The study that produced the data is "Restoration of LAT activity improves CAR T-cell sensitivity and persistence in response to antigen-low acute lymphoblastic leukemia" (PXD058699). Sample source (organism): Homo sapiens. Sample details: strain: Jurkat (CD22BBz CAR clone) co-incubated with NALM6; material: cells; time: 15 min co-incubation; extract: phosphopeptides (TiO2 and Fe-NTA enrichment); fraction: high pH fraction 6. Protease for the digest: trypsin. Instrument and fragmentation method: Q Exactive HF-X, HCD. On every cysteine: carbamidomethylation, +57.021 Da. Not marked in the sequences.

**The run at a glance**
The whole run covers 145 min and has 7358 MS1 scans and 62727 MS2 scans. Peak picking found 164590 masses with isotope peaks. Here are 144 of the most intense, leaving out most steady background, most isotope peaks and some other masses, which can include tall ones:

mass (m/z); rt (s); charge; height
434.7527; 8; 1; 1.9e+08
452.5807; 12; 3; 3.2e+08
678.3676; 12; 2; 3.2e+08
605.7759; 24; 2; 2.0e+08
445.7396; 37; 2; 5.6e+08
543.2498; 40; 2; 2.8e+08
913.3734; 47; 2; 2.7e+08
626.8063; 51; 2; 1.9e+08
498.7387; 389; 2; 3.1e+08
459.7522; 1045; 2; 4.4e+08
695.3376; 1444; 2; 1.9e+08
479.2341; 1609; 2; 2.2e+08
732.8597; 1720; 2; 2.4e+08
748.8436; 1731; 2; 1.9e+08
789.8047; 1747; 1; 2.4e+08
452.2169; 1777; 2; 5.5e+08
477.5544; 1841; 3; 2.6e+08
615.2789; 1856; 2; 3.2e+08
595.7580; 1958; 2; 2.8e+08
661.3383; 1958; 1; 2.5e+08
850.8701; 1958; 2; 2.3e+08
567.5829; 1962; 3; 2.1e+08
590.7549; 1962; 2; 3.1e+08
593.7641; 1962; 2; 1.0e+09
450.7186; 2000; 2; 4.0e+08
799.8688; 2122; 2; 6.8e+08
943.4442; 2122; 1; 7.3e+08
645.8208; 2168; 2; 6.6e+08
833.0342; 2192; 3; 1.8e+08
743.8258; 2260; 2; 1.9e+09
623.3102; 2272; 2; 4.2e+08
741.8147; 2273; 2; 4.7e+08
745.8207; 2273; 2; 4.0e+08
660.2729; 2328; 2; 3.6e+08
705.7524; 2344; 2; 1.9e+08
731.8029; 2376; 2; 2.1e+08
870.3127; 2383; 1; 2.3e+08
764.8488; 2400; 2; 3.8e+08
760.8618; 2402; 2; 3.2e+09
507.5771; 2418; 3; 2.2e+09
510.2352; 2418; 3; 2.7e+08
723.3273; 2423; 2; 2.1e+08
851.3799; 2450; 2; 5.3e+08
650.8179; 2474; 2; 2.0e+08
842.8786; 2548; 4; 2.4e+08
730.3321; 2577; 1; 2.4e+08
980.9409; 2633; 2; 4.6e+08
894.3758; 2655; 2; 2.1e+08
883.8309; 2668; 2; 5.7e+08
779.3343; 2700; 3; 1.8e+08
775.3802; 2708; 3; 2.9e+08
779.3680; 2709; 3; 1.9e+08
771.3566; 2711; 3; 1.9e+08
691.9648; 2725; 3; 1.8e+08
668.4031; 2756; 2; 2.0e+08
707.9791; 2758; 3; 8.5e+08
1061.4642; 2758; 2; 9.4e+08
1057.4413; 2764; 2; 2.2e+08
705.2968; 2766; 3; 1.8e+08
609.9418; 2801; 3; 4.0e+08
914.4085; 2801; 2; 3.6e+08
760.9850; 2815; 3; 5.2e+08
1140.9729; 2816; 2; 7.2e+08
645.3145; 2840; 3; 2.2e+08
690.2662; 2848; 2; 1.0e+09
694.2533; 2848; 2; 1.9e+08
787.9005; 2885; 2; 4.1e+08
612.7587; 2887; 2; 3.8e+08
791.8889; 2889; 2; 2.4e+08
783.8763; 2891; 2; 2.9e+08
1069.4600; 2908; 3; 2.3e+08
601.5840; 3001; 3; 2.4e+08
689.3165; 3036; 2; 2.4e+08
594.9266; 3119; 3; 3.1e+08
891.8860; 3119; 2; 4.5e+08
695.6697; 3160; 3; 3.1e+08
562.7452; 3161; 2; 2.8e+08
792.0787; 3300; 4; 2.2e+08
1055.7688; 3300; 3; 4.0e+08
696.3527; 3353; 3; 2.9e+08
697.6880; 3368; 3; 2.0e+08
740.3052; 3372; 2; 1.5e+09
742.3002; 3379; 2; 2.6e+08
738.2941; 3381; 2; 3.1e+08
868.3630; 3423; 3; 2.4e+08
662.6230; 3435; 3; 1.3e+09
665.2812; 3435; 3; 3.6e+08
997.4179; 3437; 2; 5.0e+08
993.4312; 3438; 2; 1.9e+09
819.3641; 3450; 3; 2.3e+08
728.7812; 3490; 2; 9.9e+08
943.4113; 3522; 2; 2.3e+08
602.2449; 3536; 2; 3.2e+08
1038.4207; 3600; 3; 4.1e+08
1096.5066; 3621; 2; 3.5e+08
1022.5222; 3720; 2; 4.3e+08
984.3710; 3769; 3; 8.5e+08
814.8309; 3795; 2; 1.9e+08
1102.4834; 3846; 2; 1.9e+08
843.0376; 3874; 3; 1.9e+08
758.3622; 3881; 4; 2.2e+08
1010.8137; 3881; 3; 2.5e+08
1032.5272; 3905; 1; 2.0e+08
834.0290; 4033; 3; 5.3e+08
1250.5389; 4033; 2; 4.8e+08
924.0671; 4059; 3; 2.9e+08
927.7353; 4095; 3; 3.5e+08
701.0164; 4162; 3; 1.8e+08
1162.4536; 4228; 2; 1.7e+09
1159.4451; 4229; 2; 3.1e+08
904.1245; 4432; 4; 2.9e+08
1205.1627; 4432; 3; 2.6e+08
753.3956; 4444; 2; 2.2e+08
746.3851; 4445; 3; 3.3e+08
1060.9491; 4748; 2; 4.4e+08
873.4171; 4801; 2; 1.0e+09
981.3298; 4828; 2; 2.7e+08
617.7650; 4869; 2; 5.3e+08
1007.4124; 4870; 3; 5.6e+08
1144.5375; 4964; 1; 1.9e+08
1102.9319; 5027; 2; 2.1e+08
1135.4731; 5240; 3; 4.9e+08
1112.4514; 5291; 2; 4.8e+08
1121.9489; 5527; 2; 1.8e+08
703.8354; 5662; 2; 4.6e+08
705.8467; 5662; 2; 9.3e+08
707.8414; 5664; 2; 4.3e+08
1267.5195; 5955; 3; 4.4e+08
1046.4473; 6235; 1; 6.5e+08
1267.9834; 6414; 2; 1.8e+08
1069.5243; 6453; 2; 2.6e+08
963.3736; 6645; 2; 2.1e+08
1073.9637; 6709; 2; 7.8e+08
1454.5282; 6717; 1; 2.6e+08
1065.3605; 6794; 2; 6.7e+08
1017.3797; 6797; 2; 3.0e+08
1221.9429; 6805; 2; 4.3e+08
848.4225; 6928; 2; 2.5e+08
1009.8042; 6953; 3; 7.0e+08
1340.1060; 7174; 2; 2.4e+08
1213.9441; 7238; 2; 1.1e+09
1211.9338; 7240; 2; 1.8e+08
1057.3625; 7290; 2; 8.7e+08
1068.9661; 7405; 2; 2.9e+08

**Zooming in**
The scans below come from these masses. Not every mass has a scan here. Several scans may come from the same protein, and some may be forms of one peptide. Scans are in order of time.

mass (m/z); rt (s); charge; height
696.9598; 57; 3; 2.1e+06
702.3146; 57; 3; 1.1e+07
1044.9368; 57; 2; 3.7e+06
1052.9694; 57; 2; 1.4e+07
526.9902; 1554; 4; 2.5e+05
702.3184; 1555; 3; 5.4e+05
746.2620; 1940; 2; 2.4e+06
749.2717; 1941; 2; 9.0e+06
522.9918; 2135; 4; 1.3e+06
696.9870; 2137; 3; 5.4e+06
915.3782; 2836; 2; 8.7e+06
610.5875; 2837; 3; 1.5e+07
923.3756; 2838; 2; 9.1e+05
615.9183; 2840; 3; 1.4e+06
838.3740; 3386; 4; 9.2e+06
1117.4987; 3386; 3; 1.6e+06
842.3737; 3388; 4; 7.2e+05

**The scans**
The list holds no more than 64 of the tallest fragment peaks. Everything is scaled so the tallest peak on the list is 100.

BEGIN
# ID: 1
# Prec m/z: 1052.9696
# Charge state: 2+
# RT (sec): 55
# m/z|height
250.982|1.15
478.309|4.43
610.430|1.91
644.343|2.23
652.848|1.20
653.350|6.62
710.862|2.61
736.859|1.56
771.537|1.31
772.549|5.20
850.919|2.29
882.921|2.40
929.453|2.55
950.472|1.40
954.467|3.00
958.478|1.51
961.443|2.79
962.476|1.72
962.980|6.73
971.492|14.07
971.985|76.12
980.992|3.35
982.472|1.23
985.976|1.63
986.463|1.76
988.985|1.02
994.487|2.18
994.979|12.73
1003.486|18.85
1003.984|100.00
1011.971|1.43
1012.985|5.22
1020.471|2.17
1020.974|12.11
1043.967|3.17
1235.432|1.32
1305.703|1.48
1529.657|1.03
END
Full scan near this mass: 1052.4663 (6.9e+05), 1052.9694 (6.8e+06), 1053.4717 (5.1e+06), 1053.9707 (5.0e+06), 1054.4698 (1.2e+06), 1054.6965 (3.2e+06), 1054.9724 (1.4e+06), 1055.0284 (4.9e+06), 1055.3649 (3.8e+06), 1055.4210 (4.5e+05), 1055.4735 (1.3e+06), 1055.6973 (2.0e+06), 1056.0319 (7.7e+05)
Suggested sequence: LEM(+15.99)QS(+79.97)DEECDR(+6.02)K(+4.03)PLSR(+6.02) (0.85); none of these (0.15)
Source protein: Zinc finger protein Helios (IKZF2, Q9UKS7)
Peak assignments:
| m/z | ion |
|---|---|
| 1003.984 | precursor-98^2 |
| 1020.974 | precursor-64^2 |
| 653.350 | y10^2 |
| 772.549 | y6 |
| 478.309 | y4 |
| 1043.967 | precursor-18^2 |
| 710.862 | y11^2 |
| 882.921 | y14-98^2 |
| 644.343 | y10-18^2 |
| 610.430 | y5 |
| 1305.703 | y10 |
| 1235.432 | b10-98 |
| 1529.657 | b12-98 |

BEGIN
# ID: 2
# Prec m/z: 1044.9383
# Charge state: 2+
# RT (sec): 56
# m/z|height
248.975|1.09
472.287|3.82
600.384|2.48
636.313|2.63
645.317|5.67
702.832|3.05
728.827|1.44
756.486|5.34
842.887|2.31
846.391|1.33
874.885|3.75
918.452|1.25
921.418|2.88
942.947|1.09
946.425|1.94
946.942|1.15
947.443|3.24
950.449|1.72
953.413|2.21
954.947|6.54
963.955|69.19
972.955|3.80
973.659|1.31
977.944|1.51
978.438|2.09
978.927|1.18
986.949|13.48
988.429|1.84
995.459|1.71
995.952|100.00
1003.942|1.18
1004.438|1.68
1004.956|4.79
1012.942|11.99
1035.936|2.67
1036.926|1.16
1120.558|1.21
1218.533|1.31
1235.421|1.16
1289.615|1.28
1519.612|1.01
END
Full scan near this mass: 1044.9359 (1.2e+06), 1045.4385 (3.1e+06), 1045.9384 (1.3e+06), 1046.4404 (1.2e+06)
Compared with scan 1, the neutral mass is about 16.06 Da lighter. Moved by the same mass, divided by the ion's charge: that scan's y6 to 756.486, y10 to 1289.615, y10^2 to 645.317, y11^2 to 702.832.
Suggested sequence: LEM(+15.99)QS(+79.97)DEECDRKPLSR (0.90)
Source protein: Zinc finger protein Helios (IKZF2, Q9UKS7)
Peak assignments:
| m/z | ion |
|---|---|
| 995.952 | precursor-98^2 |
| 1012.942 | precursor-64^2 |
| 645.317 | y10^2 |
| 756.486 | y6 |
| 472.287 | y4 |
| 874.885 | y14-98^2 |
| 702.832 | y11^2 |
| 1035.936 | precursor-18^2 |
| 636.313 | y10-18^2 |
| 600.384 | y5 |
| 1289.615 | y10 |
| 1235.421 | b10-98 |
| 1519.612 | b12-98 |

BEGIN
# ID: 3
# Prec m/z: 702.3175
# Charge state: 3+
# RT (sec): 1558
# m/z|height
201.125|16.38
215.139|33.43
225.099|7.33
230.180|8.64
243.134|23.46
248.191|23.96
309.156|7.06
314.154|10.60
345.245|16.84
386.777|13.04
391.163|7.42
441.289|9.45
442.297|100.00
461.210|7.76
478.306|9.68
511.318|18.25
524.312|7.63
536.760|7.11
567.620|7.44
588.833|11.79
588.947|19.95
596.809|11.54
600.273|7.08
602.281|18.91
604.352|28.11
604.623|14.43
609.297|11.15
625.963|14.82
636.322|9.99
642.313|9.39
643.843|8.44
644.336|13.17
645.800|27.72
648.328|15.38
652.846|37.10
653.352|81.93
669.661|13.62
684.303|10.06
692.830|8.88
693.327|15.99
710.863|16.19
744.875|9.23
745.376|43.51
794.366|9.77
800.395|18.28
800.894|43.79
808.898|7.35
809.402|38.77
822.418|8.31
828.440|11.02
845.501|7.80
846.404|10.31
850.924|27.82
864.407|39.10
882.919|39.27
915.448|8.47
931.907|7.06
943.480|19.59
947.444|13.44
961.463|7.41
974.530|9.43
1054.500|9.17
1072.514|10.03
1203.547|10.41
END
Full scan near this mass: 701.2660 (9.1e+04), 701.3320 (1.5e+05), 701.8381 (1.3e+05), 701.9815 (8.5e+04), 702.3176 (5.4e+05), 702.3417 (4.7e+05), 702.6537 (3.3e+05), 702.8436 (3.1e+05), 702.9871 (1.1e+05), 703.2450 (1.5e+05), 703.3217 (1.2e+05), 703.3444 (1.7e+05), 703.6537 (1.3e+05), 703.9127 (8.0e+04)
Same neutral mass as scan 1, at another charge, but 25 min later. The peaks in common include scan 1's y4, y10^2 and y11^2.
Suggested sequence: LEM(+15.99)QS(+79.97)DEECDR(+6.02)K(+4.03)PLSR(+6.02) (0.99)
Source protein: Zinc finger protein Helios (IKZF2, Q9UKS7)
Peak assignments:
| m/z | ion |
|---|---|
| 653.352 | y10^2 |
| 745.376 | y12-98^2 |
| 882.919 | y14-98^2 |
| 809.402 | y13-98^2 |
| 215.139 | a2 |
| 243.134 | b2 |
| 710.863 | y11^2 |
| 669.661 | precursor-98^3 |
| 947.444 | y15-98^2 |
| 644.336 | y10-18^2 |
| 386.777 | y6^2 |
| 588.833 | y9^2 |
| 794.366 | y12^2 |
| 478.306 | y4 |
| 524.312 | y8^2 |
| 931.907 | y14^2 |

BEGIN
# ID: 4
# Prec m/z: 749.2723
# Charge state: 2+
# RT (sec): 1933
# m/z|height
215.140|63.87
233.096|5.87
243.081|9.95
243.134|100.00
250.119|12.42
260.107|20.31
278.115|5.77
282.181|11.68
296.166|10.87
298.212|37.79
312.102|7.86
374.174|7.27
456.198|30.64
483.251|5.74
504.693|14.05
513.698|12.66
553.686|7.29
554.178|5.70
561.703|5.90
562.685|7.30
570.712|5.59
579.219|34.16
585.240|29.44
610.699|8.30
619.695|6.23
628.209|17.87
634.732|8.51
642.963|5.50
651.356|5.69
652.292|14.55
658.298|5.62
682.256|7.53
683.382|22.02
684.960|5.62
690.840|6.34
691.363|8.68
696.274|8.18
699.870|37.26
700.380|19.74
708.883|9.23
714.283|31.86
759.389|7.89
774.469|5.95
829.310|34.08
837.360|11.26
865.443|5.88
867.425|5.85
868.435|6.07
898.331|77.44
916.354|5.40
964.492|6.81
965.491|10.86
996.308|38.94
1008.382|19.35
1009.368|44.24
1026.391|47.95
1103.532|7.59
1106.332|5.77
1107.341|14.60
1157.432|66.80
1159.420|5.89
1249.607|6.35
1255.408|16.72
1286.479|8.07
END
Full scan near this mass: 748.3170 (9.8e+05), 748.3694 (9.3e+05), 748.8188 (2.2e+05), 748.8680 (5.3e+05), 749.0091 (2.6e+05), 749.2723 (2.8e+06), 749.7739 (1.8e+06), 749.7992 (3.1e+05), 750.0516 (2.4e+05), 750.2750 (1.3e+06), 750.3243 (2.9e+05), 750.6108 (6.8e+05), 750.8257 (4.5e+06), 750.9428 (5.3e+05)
Suggested sequence: LEMQS(+79.97)DEECDR(+6.02) (0.99)
Source protein: Zinc finger protein Helios (IKZF2, Q9UKS7)
Peak assignments:
| m/z | ion |
|---|---|
| 243.134 | b2 |
| 898.331 | y7-98 |
| 1157.432 | y9-98 |
| 215.140 | a2 |
| 1026.391 | y8-98 |
| 996.308 | y7 |
| 579.219 | y9-98^2 |
| 829.310 | y6 |
| 714.283 | y5 |
| 456.198 | y3 |
| 585.240 | y4 |
| 260.107 | internal-MQ |
| 628.209 | y9^2 |
| 1255.408 | y9 |
| 1107.341 | y8-17 |
| 513.698 | y8-98^2 |
| 296.166 | y2 |
| 696.274 | y5-18 |
| 1286.479 | y10-98 |
| 562.685 | y8^2 |
| 553.686 | y8-18^2 |
| 374.174 | b3 |
| 619.695 | y9-17^2 |
| 554.178 | y8-17^2 |

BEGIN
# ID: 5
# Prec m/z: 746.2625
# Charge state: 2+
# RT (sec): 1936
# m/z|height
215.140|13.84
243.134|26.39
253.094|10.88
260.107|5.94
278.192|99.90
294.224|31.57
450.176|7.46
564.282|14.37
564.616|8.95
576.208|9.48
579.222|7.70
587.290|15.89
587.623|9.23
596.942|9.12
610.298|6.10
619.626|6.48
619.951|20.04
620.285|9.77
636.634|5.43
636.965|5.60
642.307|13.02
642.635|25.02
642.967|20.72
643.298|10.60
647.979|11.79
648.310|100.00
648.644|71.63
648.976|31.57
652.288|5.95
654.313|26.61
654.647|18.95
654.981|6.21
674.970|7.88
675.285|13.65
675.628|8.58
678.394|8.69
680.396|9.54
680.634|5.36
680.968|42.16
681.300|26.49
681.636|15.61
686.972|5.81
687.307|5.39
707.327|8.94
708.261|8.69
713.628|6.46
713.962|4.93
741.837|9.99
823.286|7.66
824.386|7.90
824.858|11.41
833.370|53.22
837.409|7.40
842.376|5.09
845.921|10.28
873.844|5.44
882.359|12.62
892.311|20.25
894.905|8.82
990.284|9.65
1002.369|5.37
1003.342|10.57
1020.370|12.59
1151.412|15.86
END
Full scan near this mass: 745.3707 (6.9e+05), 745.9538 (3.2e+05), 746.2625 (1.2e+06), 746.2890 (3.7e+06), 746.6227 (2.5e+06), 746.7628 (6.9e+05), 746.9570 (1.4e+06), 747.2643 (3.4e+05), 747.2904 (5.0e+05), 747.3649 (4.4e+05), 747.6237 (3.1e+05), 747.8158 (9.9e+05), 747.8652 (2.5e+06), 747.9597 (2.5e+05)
Relative to scan 4, the neutral mass is about 6.02 Da lighter. The peaks in common include scan 4's b2. Moved by the same mass: scan 4's y3 to 450.176, y4 to 579.222, y5 to 708.261, y6 to 823.286, y7 to 990.284.
Suggested sequence: LEMQS(+79.97)DEECDR (0.90)
Source protein: Zinc finger protein Helios (IKZF2, Q9UKS7)
Peak assignments:
| m/z | ion |
|---|---|
| 243.134 | b2 |
| 892.311 | y7-98 |
| 1151.412 | y9-98 |
| 215.140 | a2 |
| 1020.370 | y8-98 |
| 990.284 | y7 |
| 576.208 | y9-98^2 |
| 708.261 | y5 |
| 579.222 | y4 |
| 823.286 | y6 |
| 450.176 | y3 |

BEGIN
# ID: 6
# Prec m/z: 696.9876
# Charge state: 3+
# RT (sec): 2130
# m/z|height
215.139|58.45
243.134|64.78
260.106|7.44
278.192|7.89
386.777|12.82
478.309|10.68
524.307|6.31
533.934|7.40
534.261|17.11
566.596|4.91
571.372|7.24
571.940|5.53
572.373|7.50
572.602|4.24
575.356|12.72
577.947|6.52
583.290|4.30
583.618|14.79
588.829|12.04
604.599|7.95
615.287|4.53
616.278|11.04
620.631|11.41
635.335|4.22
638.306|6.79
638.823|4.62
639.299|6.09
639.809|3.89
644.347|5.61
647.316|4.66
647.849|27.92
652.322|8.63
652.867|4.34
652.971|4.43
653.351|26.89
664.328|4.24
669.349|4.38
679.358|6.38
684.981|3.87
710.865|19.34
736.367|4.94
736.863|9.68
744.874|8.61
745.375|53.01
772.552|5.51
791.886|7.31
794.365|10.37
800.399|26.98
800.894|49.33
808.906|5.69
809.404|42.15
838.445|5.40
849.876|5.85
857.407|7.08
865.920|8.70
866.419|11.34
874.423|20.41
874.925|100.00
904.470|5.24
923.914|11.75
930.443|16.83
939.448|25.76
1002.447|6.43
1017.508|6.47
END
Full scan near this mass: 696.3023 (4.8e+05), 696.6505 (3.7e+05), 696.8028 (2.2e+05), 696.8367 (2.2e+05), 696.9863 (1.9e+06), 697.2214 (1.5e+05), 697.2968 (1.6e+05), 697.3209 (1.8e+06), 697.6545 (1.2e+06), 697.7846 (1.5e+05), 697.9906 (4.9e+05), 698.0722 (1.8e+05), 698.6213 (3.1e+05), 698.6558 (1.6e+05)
Compared with scan 1, the neutral mass is about 15.98 Da lighter. Shared peaks include scan 1's y4, y6, y10^2 and y11^2.
Suggested sequence: LEMQS(+79.97)DEECDR(+6.02)K(+4.03)PLSR(+6.02) (0.99)
Source protein: Zinc finger protein Helios (IKZF2, Q9UKS7)
Peak assignments:
| m/z | ion |
|---|---|
| 874.925 | y14-98^2 |
| 243.134 | b2 |
| 215.139 | a2 |
| 745.375 | y12-98^2 |
| 809.404 | y13-98^2 |
| 653.351 | y10^2 |
| 939.448 | y15-98^2 |
| 710.865 | y11^2 |
| 386.777 | y6^2 |
| 588.829 | y9^2 |
| 923.914 | y14^2 |
| 616.278 | y14^3 |
| 478.309 | y4 |
| 794.365 | y12^2 |
| 260.106 | internal-MQ |
| 524.307 | y8^2 |
| 849.876 | y13-17^2 |
| 644.347 | y10-18^2 |
| 772.552 | y6 |
| 572.602 | y13^3 |
| 664.328 | precursor-98^3 |

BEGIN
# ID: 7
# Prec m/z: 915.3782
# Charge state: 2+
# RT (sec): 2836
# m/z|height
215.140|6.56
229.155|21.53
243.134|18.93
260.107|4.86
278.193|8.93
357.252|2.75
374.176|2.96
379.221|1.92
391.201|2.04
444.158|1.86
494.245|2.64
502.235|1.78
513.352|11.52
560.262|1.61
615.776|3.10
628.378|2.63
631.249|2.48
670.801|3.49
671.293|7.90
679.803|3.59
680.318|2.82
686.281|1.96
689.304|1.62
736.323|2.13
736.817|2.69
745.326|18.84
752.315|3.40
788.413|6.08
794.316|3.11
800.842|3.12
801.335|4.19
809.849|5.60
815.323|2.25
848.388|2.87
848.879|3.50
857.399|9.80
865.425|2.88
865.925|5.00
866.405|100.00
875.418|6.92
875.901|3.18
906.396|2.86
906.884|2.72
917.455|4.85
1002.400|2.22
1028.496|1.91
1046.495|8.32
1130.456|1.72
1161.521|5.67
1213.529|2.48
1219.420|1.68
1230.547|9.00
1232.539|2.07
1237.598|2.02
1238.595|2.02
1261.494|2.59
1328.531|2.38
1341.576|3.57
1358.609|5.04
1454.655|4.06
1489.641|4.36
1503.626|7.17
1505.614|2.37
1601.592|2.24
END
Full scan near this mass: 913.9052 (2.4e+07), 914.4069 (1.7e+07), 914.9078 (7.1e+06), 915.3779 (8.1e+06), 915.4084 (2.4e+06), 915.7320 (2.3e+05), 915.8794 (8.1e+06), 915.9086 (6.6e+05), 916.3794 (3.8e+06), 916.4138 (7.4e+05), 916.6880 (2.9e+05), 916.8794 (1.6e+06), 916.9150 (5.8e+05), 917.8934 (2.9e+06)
Relative to scan 5, this peptide measures about 338.23 Da heavier. Recurring here: scan 5's b2. Shifted by that mass: that scan's y3 to 788.413 (y6 here), y4 to 917.455 (y7 here), y5 to 1046.495 (y8 here), y6 to 1161.521 (y9 here), y7 to 1328.531 (y10 here).
Suggested sequence: LEMQS(+79.97)DEECDRKPL (0.99)
Source protein: Zinc finger protein Helios (IKZF2, Q9UKS7)
Peak assignments:
| m/z | ion |
|---|---|
| 229.155 | y2 |
| 243.134 | b2 |
| 745.326 | y12-98^2 |
| 513.352 | y4 |
| 1230.547 | y10-98 |
| 1046.495 | y8 |
| 1503.626 | b12-98 |
| 215.140 | a2 |
| 788.413 | y6 |
| 1161.521 | y9 |
| 809.849 | y13-98^2 |
| 1358.609 | y11-98 |
| 260.107 | internal-MQ |
| 917.455 | y7 |
| 1489.641 | y12-98 |
| 679.803 | y11-98^2 |
| 752.315 | b12-98^2 |
| 800.842 | b13-98^2 |
| 794.316 | y12^2 |
| 615.776 | y10-98^2 |
| 374.176 | b3 |
| 357.252 | y3 |
| 628.378 | y5 |
| 1328.531 | y10 |
| 815.323 | b7-98 |
| 1601.592 | b12 |
| 686.281 | b6-98 |
| 1028.496 | y8-18 |
| 502.235 | b4 |
| 1219.420 | b10-98 |
| 560.262 | internal-CDRK |

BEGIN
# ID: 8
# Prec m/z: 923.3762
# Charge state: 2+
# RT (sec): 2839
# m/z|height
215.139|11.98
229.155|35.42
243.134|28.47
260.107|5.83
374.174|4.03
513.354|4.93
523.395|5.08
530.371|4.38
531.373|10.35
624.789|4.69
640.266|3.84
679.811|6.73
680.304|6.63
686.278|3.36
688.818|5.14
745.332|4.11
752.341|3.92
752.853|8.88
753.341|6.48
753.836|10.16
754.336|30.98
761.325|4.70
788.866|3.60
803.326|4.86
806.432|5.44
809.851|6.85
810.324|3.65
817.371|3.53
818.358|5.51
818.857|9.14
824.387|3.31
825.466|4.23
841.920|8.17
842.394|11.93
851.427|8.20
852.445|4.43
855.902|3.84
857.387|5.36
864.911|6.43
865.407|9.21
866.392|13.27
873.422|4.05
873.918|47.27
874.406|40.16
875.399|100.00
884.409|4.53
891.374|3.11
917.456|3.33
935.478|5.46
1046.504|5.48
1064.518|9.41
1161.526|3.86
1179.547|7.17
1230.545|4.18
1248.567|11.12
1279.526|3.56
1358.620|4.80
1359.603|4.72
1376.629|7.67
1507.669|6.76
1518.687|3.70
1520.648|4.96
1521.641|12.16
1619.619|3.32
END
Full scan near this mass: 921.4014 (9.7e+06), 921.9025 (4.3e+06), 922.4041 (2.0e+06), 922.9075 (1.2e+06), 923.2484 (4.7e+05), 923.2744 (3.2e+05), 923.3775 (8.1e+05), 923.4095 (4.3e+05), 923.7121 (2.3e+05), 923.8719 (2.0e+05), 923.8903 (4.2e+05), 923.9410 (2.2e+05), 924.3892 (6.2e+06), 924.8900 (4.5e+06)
Relative to scan 7, this peptide measures about 16.00 Da heavier. Recurring here: scan 7's b2, y2, y4, y7, y8 and y9.
Suggested sequence: LEM(+15.99)QS(+79.97)DEECDRKPL (0.99)
Source protein: Zinc finger protein Helios (IKZF2, Q9UKS7)
Peak assignments:
| m/z | ion |
|---|---|
| 229.155 | y2 |
| 243.134 | b2 |
| 215.139 | a2 |
| 679.811 | y11-98^2 |
| 1046.504 | y8 |
| 513.354 | y4 |
| 1358.620 | y11-98 |
| 1230.545 | y10-98 |
| 1161.526 | y9 |
| 917.456 | y7 |
| 891.374 | precursor-64^2 |

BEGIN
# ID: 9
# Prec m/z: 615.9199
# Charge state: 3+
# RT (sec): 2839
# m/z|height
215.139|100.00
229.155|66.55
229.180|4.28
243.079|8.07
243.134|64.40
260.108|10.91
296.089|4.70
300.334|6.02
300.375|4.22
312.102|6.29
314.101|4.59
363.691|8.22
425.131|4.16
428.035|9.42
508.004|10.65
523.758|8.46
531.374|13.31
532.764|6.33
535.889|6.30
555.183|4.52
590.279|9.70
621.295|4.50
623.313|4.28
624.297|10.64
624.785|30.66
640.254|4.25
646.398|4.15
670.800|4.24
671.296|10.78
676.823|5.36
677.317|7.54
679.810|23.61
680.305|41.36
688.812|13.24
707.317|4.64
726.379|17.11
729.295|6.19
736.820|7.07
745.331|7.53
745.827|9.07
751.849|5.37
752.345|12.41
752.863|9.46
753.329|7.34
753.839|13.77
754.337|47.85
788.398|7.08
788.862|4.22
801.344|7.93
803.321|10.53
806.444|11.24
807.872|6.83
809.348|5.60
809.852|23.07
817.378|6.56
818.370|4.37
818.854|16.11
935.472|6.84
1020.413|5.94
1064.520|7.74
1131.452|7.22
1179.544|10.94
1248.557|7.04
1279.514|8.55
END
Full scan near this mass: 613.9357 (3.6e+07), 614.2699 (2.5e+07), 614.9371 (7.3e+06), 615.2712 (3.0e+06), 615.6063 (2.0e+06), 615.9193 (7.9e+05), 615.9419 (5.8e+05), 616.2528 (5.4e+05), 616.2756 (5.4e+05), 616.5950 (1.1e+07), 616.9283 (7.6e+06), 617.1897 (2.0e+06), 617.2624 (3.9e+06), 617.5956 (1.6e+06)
Suggested sequence: LEM(+15.99)QS(+79.97)DEECDRKPL (0.40); none of these (0.60)
Source protein: Zinc finger protein Helios (IKZF2, Q9UKS7), if the peptide is right
Peak assignments:
| m/z | ion |
|---|---|
| 215.139 | a2 |
| 229.155 | y2 |
| 243.134 | b2 |
| 679.810 | y11-98^2 |
| 523.758 | y8^2 |
| 753.329 | y12-98^2 |
| 788.398 | y6 |

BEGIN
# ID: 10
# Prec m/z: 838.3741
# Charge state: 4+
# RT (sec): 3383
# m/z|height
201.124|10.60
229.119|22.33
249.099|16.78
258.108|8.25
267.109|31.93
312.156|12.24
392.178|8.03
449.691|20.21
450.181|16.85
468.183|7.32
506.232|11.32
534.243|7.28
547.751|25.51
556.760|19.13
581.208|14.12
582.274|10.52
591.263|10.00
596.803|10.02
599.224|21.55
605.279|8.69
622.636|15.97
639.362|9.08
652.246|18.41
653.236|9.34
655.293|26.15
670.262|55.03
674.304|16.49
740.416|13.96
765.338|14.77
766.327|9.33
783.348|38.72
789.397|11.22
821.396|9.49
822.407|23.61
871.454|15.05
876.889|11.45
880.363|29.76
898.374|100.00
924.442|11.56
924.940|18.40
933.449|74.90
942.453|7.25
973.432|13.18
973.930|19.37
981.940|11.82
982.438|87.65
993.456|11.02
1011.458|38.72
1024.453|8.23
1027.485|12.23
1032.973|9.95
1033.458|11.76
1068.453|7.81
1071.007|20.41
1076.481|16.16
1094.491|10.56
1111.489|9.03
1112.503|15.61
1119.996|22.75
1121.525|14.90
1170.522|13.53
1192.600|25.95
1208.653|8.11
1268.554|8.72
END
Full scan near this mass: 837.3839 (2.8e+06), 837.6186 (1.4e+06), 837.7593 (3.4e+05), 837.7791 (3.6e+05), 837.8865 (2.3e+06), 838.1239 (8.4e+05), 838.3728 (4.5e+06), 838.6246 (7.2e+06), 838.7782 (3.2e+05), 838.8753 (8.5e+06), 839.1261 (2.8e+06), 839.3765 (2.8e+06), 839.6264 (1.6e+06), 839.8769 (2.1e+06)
Suggested sequence: EHSNMAIDLTSSTPNGQHAS(+79.97)PSHMTSTNSVK(+4.03) (0.99)
Source protein: Zinc finger protein Helios (IKZF2, Q9UKS7)
Peak assignments:
| m/z | ion |
|---|---|
| 898.374 | b8 |
| 982.438 | y18^2 |
| 933.449 | y18-98^2 |
| 670.262 | b6 |
| 783.348 | b7 |
| 1011.458 | b9 |
| 267.109 | b2 |
| 880.363 | b8-18 |
| 655.293 | y18^3 |
| 1192.600 | y11 |
| 547.751 | b10-18^2 |
| 1119.996 | y21^2 |
| 229.119 | internal-ID |
| 599.224 | b5 |
| 1071.007 | y21-98^2 |
| 449.691 | b8^2 |
| 973.930 | y18-17^2 |
| 556.760 | b10^2 |
| 652.246 | b6-18 |
| 450.181 | b4-18 |
| 249.099 | b2-18 |
| 1076.481 | y20^2 |
| 1112.503 | b10 |
| 871.454 | y8 |
| 1121.525 | y22-98^2 |
| 765.338 | b7-18 |
| 581.208 | b5-18 |
| 740.416 | y7 |
| 1170.522 | y22^2 |
| 973.432 | y18-18^2 |
| 1027.485 | y20-98^2 |
| 876.889 | y16^2 |
| 506.232 | b9^2 |
| 993.456 | b9-18 |
| 201.124 | internal-ID-28 |
| 1094.491 | b10-18 |
| 596.803 | y11^2 |
| 591.263 | b11-18^2 |
| 1032.973 | y19^2 |
| 653.236 | b6-17 |
| 766.327 | b7-17 |
| 639.362 | y6 |
| 1111.489 | y21-17^2 |
| 1268.554 | b12-18 |
| 605.279 | internal-PNGQHA |
| 1024.453 | y19-17^2 |
| 392.178 | b7^2 |
| 468.183 | b4 |
| 534.243 | internal-PNGQH |

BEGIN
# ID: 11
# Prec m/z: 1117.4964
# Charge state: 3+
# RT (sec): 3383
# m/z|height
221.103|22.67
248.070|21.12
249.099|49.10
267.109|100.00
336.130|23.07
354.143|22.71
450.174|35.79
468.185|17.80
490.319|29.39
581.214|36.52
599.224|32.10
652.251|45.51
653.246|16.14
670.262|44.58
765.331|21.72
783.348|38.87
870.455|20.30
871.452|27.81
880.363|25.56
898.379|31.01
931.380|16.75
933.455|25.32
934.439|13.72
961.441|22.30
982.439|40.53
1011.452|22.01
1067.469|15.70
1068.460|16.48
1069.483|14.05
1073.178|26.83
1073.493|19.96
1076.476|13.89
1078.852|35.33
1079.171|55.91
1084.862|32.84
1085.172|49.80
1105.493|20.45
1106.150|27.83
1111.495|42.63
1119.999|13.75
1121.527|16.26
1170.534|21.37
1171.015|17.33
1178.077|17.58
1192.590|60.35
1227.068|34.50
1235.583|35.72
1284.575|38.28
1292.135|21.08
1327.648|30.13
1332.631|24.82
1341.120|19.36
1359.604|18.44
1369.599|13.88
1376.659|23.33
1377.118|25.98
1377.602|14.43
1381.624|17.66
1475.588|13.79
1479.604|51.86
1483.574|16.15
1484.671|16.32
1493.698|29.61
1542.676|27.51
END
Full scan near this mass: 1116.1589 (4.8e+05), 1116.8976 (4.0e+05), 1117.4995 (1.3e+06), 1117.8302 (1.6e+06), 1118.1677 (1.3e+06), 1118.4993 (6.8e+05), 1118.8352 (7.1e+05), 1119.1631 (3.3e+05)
Same neutral mass as scan 10, at another charge and at about the same time. The peaks in common include scan 10's b8, b9, y8, y11, y18^2, y20^2, y21^2 and y22^2.
Suggested sequence: EHSNMAIDLTSSTPNGQHAS(+79.97)PSHMTSTNSVK(+4.03) (0.95)
Source protein: Zinc finger protein Helios (IKZF2, Q9UKS7)
Peak assignments:
| m/z | ion |
|---|---|
| 267.109 | b2 |
| 1192.590 | y11 |
| 249.099 | b2-18 |
| 652.251 | b6-18 |
| 670.262 | b6 |
| 1111.495 | precursor-18^3 |
| 982.439 | y18^2 |
| 783.348 | b7 |
| 1284.575 | y24^2 |
| 581.214 | b5-18 |
| 450.174 | b4-18 |
| 1235.583 | y24-98^2 |
| 1227.068 | y23^2 |
| 599.224 | b5 |
| 898.379 | b8 |
| 1327.648 | y26-98^2 |
| 1493.698 | y29-98^2 |
| 871.452 | y8 |
| 1542.676 | y29^2 |
| 880.363 | b8-18 |
| 933.455 | y18-98^2 |
| 336.130 | b3-18 |
| 354.143 | b3 |
| 1011.452 | b9 |
| 765.331 | b7-18 |
| 1170.534 | y22^2 |
| 1292.135 | y25-98^2 |
| 1341.120 | y25^2 |
| 1359.604 | y12 |
| 468.185 | b4 |
| 1178.077 | y23-98^2 |
| 1484.671 | b14 |
| 1121.527 | y22-98^2 |
| 653.246 | b6-17 |
| 1067.469 | y20-18^2 |
| 1076.476 | y20^2 |
| 1369.599 | b13-18 |
| 1119.999 | y21^2 |

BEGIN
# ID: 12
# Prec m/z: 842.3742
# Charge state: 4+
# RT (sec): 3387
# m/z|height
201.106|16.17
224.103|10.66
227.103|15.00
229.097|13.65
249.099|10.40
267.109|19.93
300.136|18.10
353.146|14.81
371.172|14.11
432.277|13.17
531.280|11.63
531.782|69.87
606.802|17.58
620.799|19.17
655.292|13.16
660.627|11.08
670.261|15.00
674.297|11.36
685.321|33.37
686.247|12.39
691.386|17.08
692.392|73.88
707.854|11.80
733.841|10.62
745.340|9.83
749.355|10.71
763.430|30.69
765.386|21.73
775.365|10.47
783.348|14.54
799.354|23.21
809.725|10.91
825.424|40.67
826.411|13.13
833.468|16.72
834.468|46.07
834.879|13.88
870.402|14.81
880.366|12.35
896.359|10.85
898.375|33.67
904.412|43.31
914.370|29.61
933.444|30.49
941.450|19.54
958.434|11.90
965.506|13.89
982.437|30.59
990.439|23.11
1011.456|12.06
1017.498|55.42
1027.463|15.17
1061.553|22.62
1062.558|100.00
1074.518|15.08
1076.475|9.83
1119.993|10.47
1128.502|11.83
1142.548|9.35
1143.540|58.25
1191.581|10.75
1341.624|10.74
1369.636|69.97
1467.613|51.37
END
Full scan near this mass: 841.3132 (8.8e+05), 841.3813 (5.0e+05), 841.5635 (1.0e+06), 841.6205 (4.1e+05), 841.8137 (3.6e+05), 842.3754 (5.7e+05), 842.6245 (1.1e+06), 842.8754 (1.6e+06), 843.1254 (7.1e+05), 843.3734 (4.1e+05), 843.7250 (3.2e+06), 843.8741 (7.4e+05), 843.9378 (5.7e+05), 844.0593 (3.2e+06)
Relative to scan 11, the neutral mass is about 16.00 Da heavier. Shared peaks include that scan's b2, y18^2, y20^2 and y21^2. Shifted by that mass: that scan's b8 to 914.370, b9 to 1027.463.
Suggested sequence: EHSNM(+15.99)AIDLTSSTPNGQHAS(+79.97)PSHMTSTNSVK(+4.03) (0.55); EHSNMAIDLTSSTPNGQHAS(+79.97)PSHM(+15.99)TSTNSVK(+4.03) (0.10); none of these (0.35)
Too few site-determining ions to place the modification firmly.
Source protein: Zinc finger protein Helios (IKZF2, Q9UKS7), if the peptide is right
Peak assignments, assuming the first:
| m/z | ion |
|---|---|
| 982.437 | y18^2 |
| 933.444 | y18-98^2 |
| 914.370 | b8 |
| 267.109 | b2 |
| 1027.463 | b9 |
| 655.292 | y18^3 |
| 1128.502 | b10 |
| 896.359 | b8-18 |
| 1119.993 | y21^2 |
| 249.099 | b2-18 |
| 1076.475 | y20^2 |

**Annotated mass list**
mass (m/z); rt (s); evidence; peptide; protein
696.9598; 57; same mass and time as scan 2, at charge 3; LEM(+15.99)QS(+79.97)DEECDRKPLSR; IKZF2
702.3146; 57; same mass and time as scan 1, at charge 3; LEM(+15.99)QS(+79.97)DEECDR(+6.02)K(+4.03)PLSR(+6.02); IKZF2
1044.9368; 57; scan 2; LEM(+15.99)QS(+79.97)DEECDRKPLSR; IKZF2
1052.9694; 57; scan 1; LEM(+15.99)QS(+79.97)DEECDR(+6.02)K(+4.03)PLSR(+6.02); IKZF2
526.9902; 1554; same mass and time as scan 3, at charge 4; LEM(+15.99)QS(+79.97)DEECDR(+6.02)K(+4.03)PLSR(+6.02); IKZF2
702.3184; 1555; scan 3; LEM(+15.99)QS(+79.97)DEECDR(+6.02)K(+4.03)PLSR(+6.02); IKZF2
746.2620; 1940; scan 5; LEMQS(+79.97)DEECDR; IKZF2
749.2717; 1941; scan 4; LEMQS(+79.97)DEECDR(+6.02); IKZF2
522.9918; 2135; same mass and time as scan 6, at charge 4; LEMQS(+79.97)DEECDR(+6.02)K(+4.03)PLSR(+6.02); IKZF2
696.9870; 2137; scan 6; LEMQS(+79.97)DEECDR(+6.02)K(+4.03)PLSR(+6.02); IKZF2
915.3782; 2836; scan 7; LEMQS(+79.97)DEECDRKPL; IKZF2
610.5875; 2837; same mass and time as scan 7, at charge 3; LEMQS(+79.97)DEECDRKPL; IKZF2
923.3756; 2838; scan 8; LEM(+15.99)QS(+79.97)DEECDRKPL; IKZF2
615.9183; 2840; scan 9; LEM(+15.99)QS(+79.97)DEECDRKPL (only a guess); IKZF2, if the peptide is right
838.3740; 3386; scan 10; EHSNMAIDLTSSTPNGQHAS(+79.97)PSHMTSTNSVK(+4.03); IKZF2
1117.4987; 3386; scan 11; EHSNMAIDLTSSTPNGQHAS(+79.97)PSHMTSTNSVK(+4.03); IKZF2
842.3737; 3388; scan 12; EHSNM(+15.99)AIDLTSSTPNGQHAS(+79.97)PSHMTSTNSVK(+4.03) (uncertain); IKZF2, if the peptide is right

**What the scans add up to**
- Scans 1, 2, 3, 4, 5, 6, 7, 8, 10 and 11: 4 peptides of Zinc finger protein Helios (IKZF2, Q9UKS7). These scans cover residues 21-67 of its 526 residues. Scans 9 and 12 may belong here too.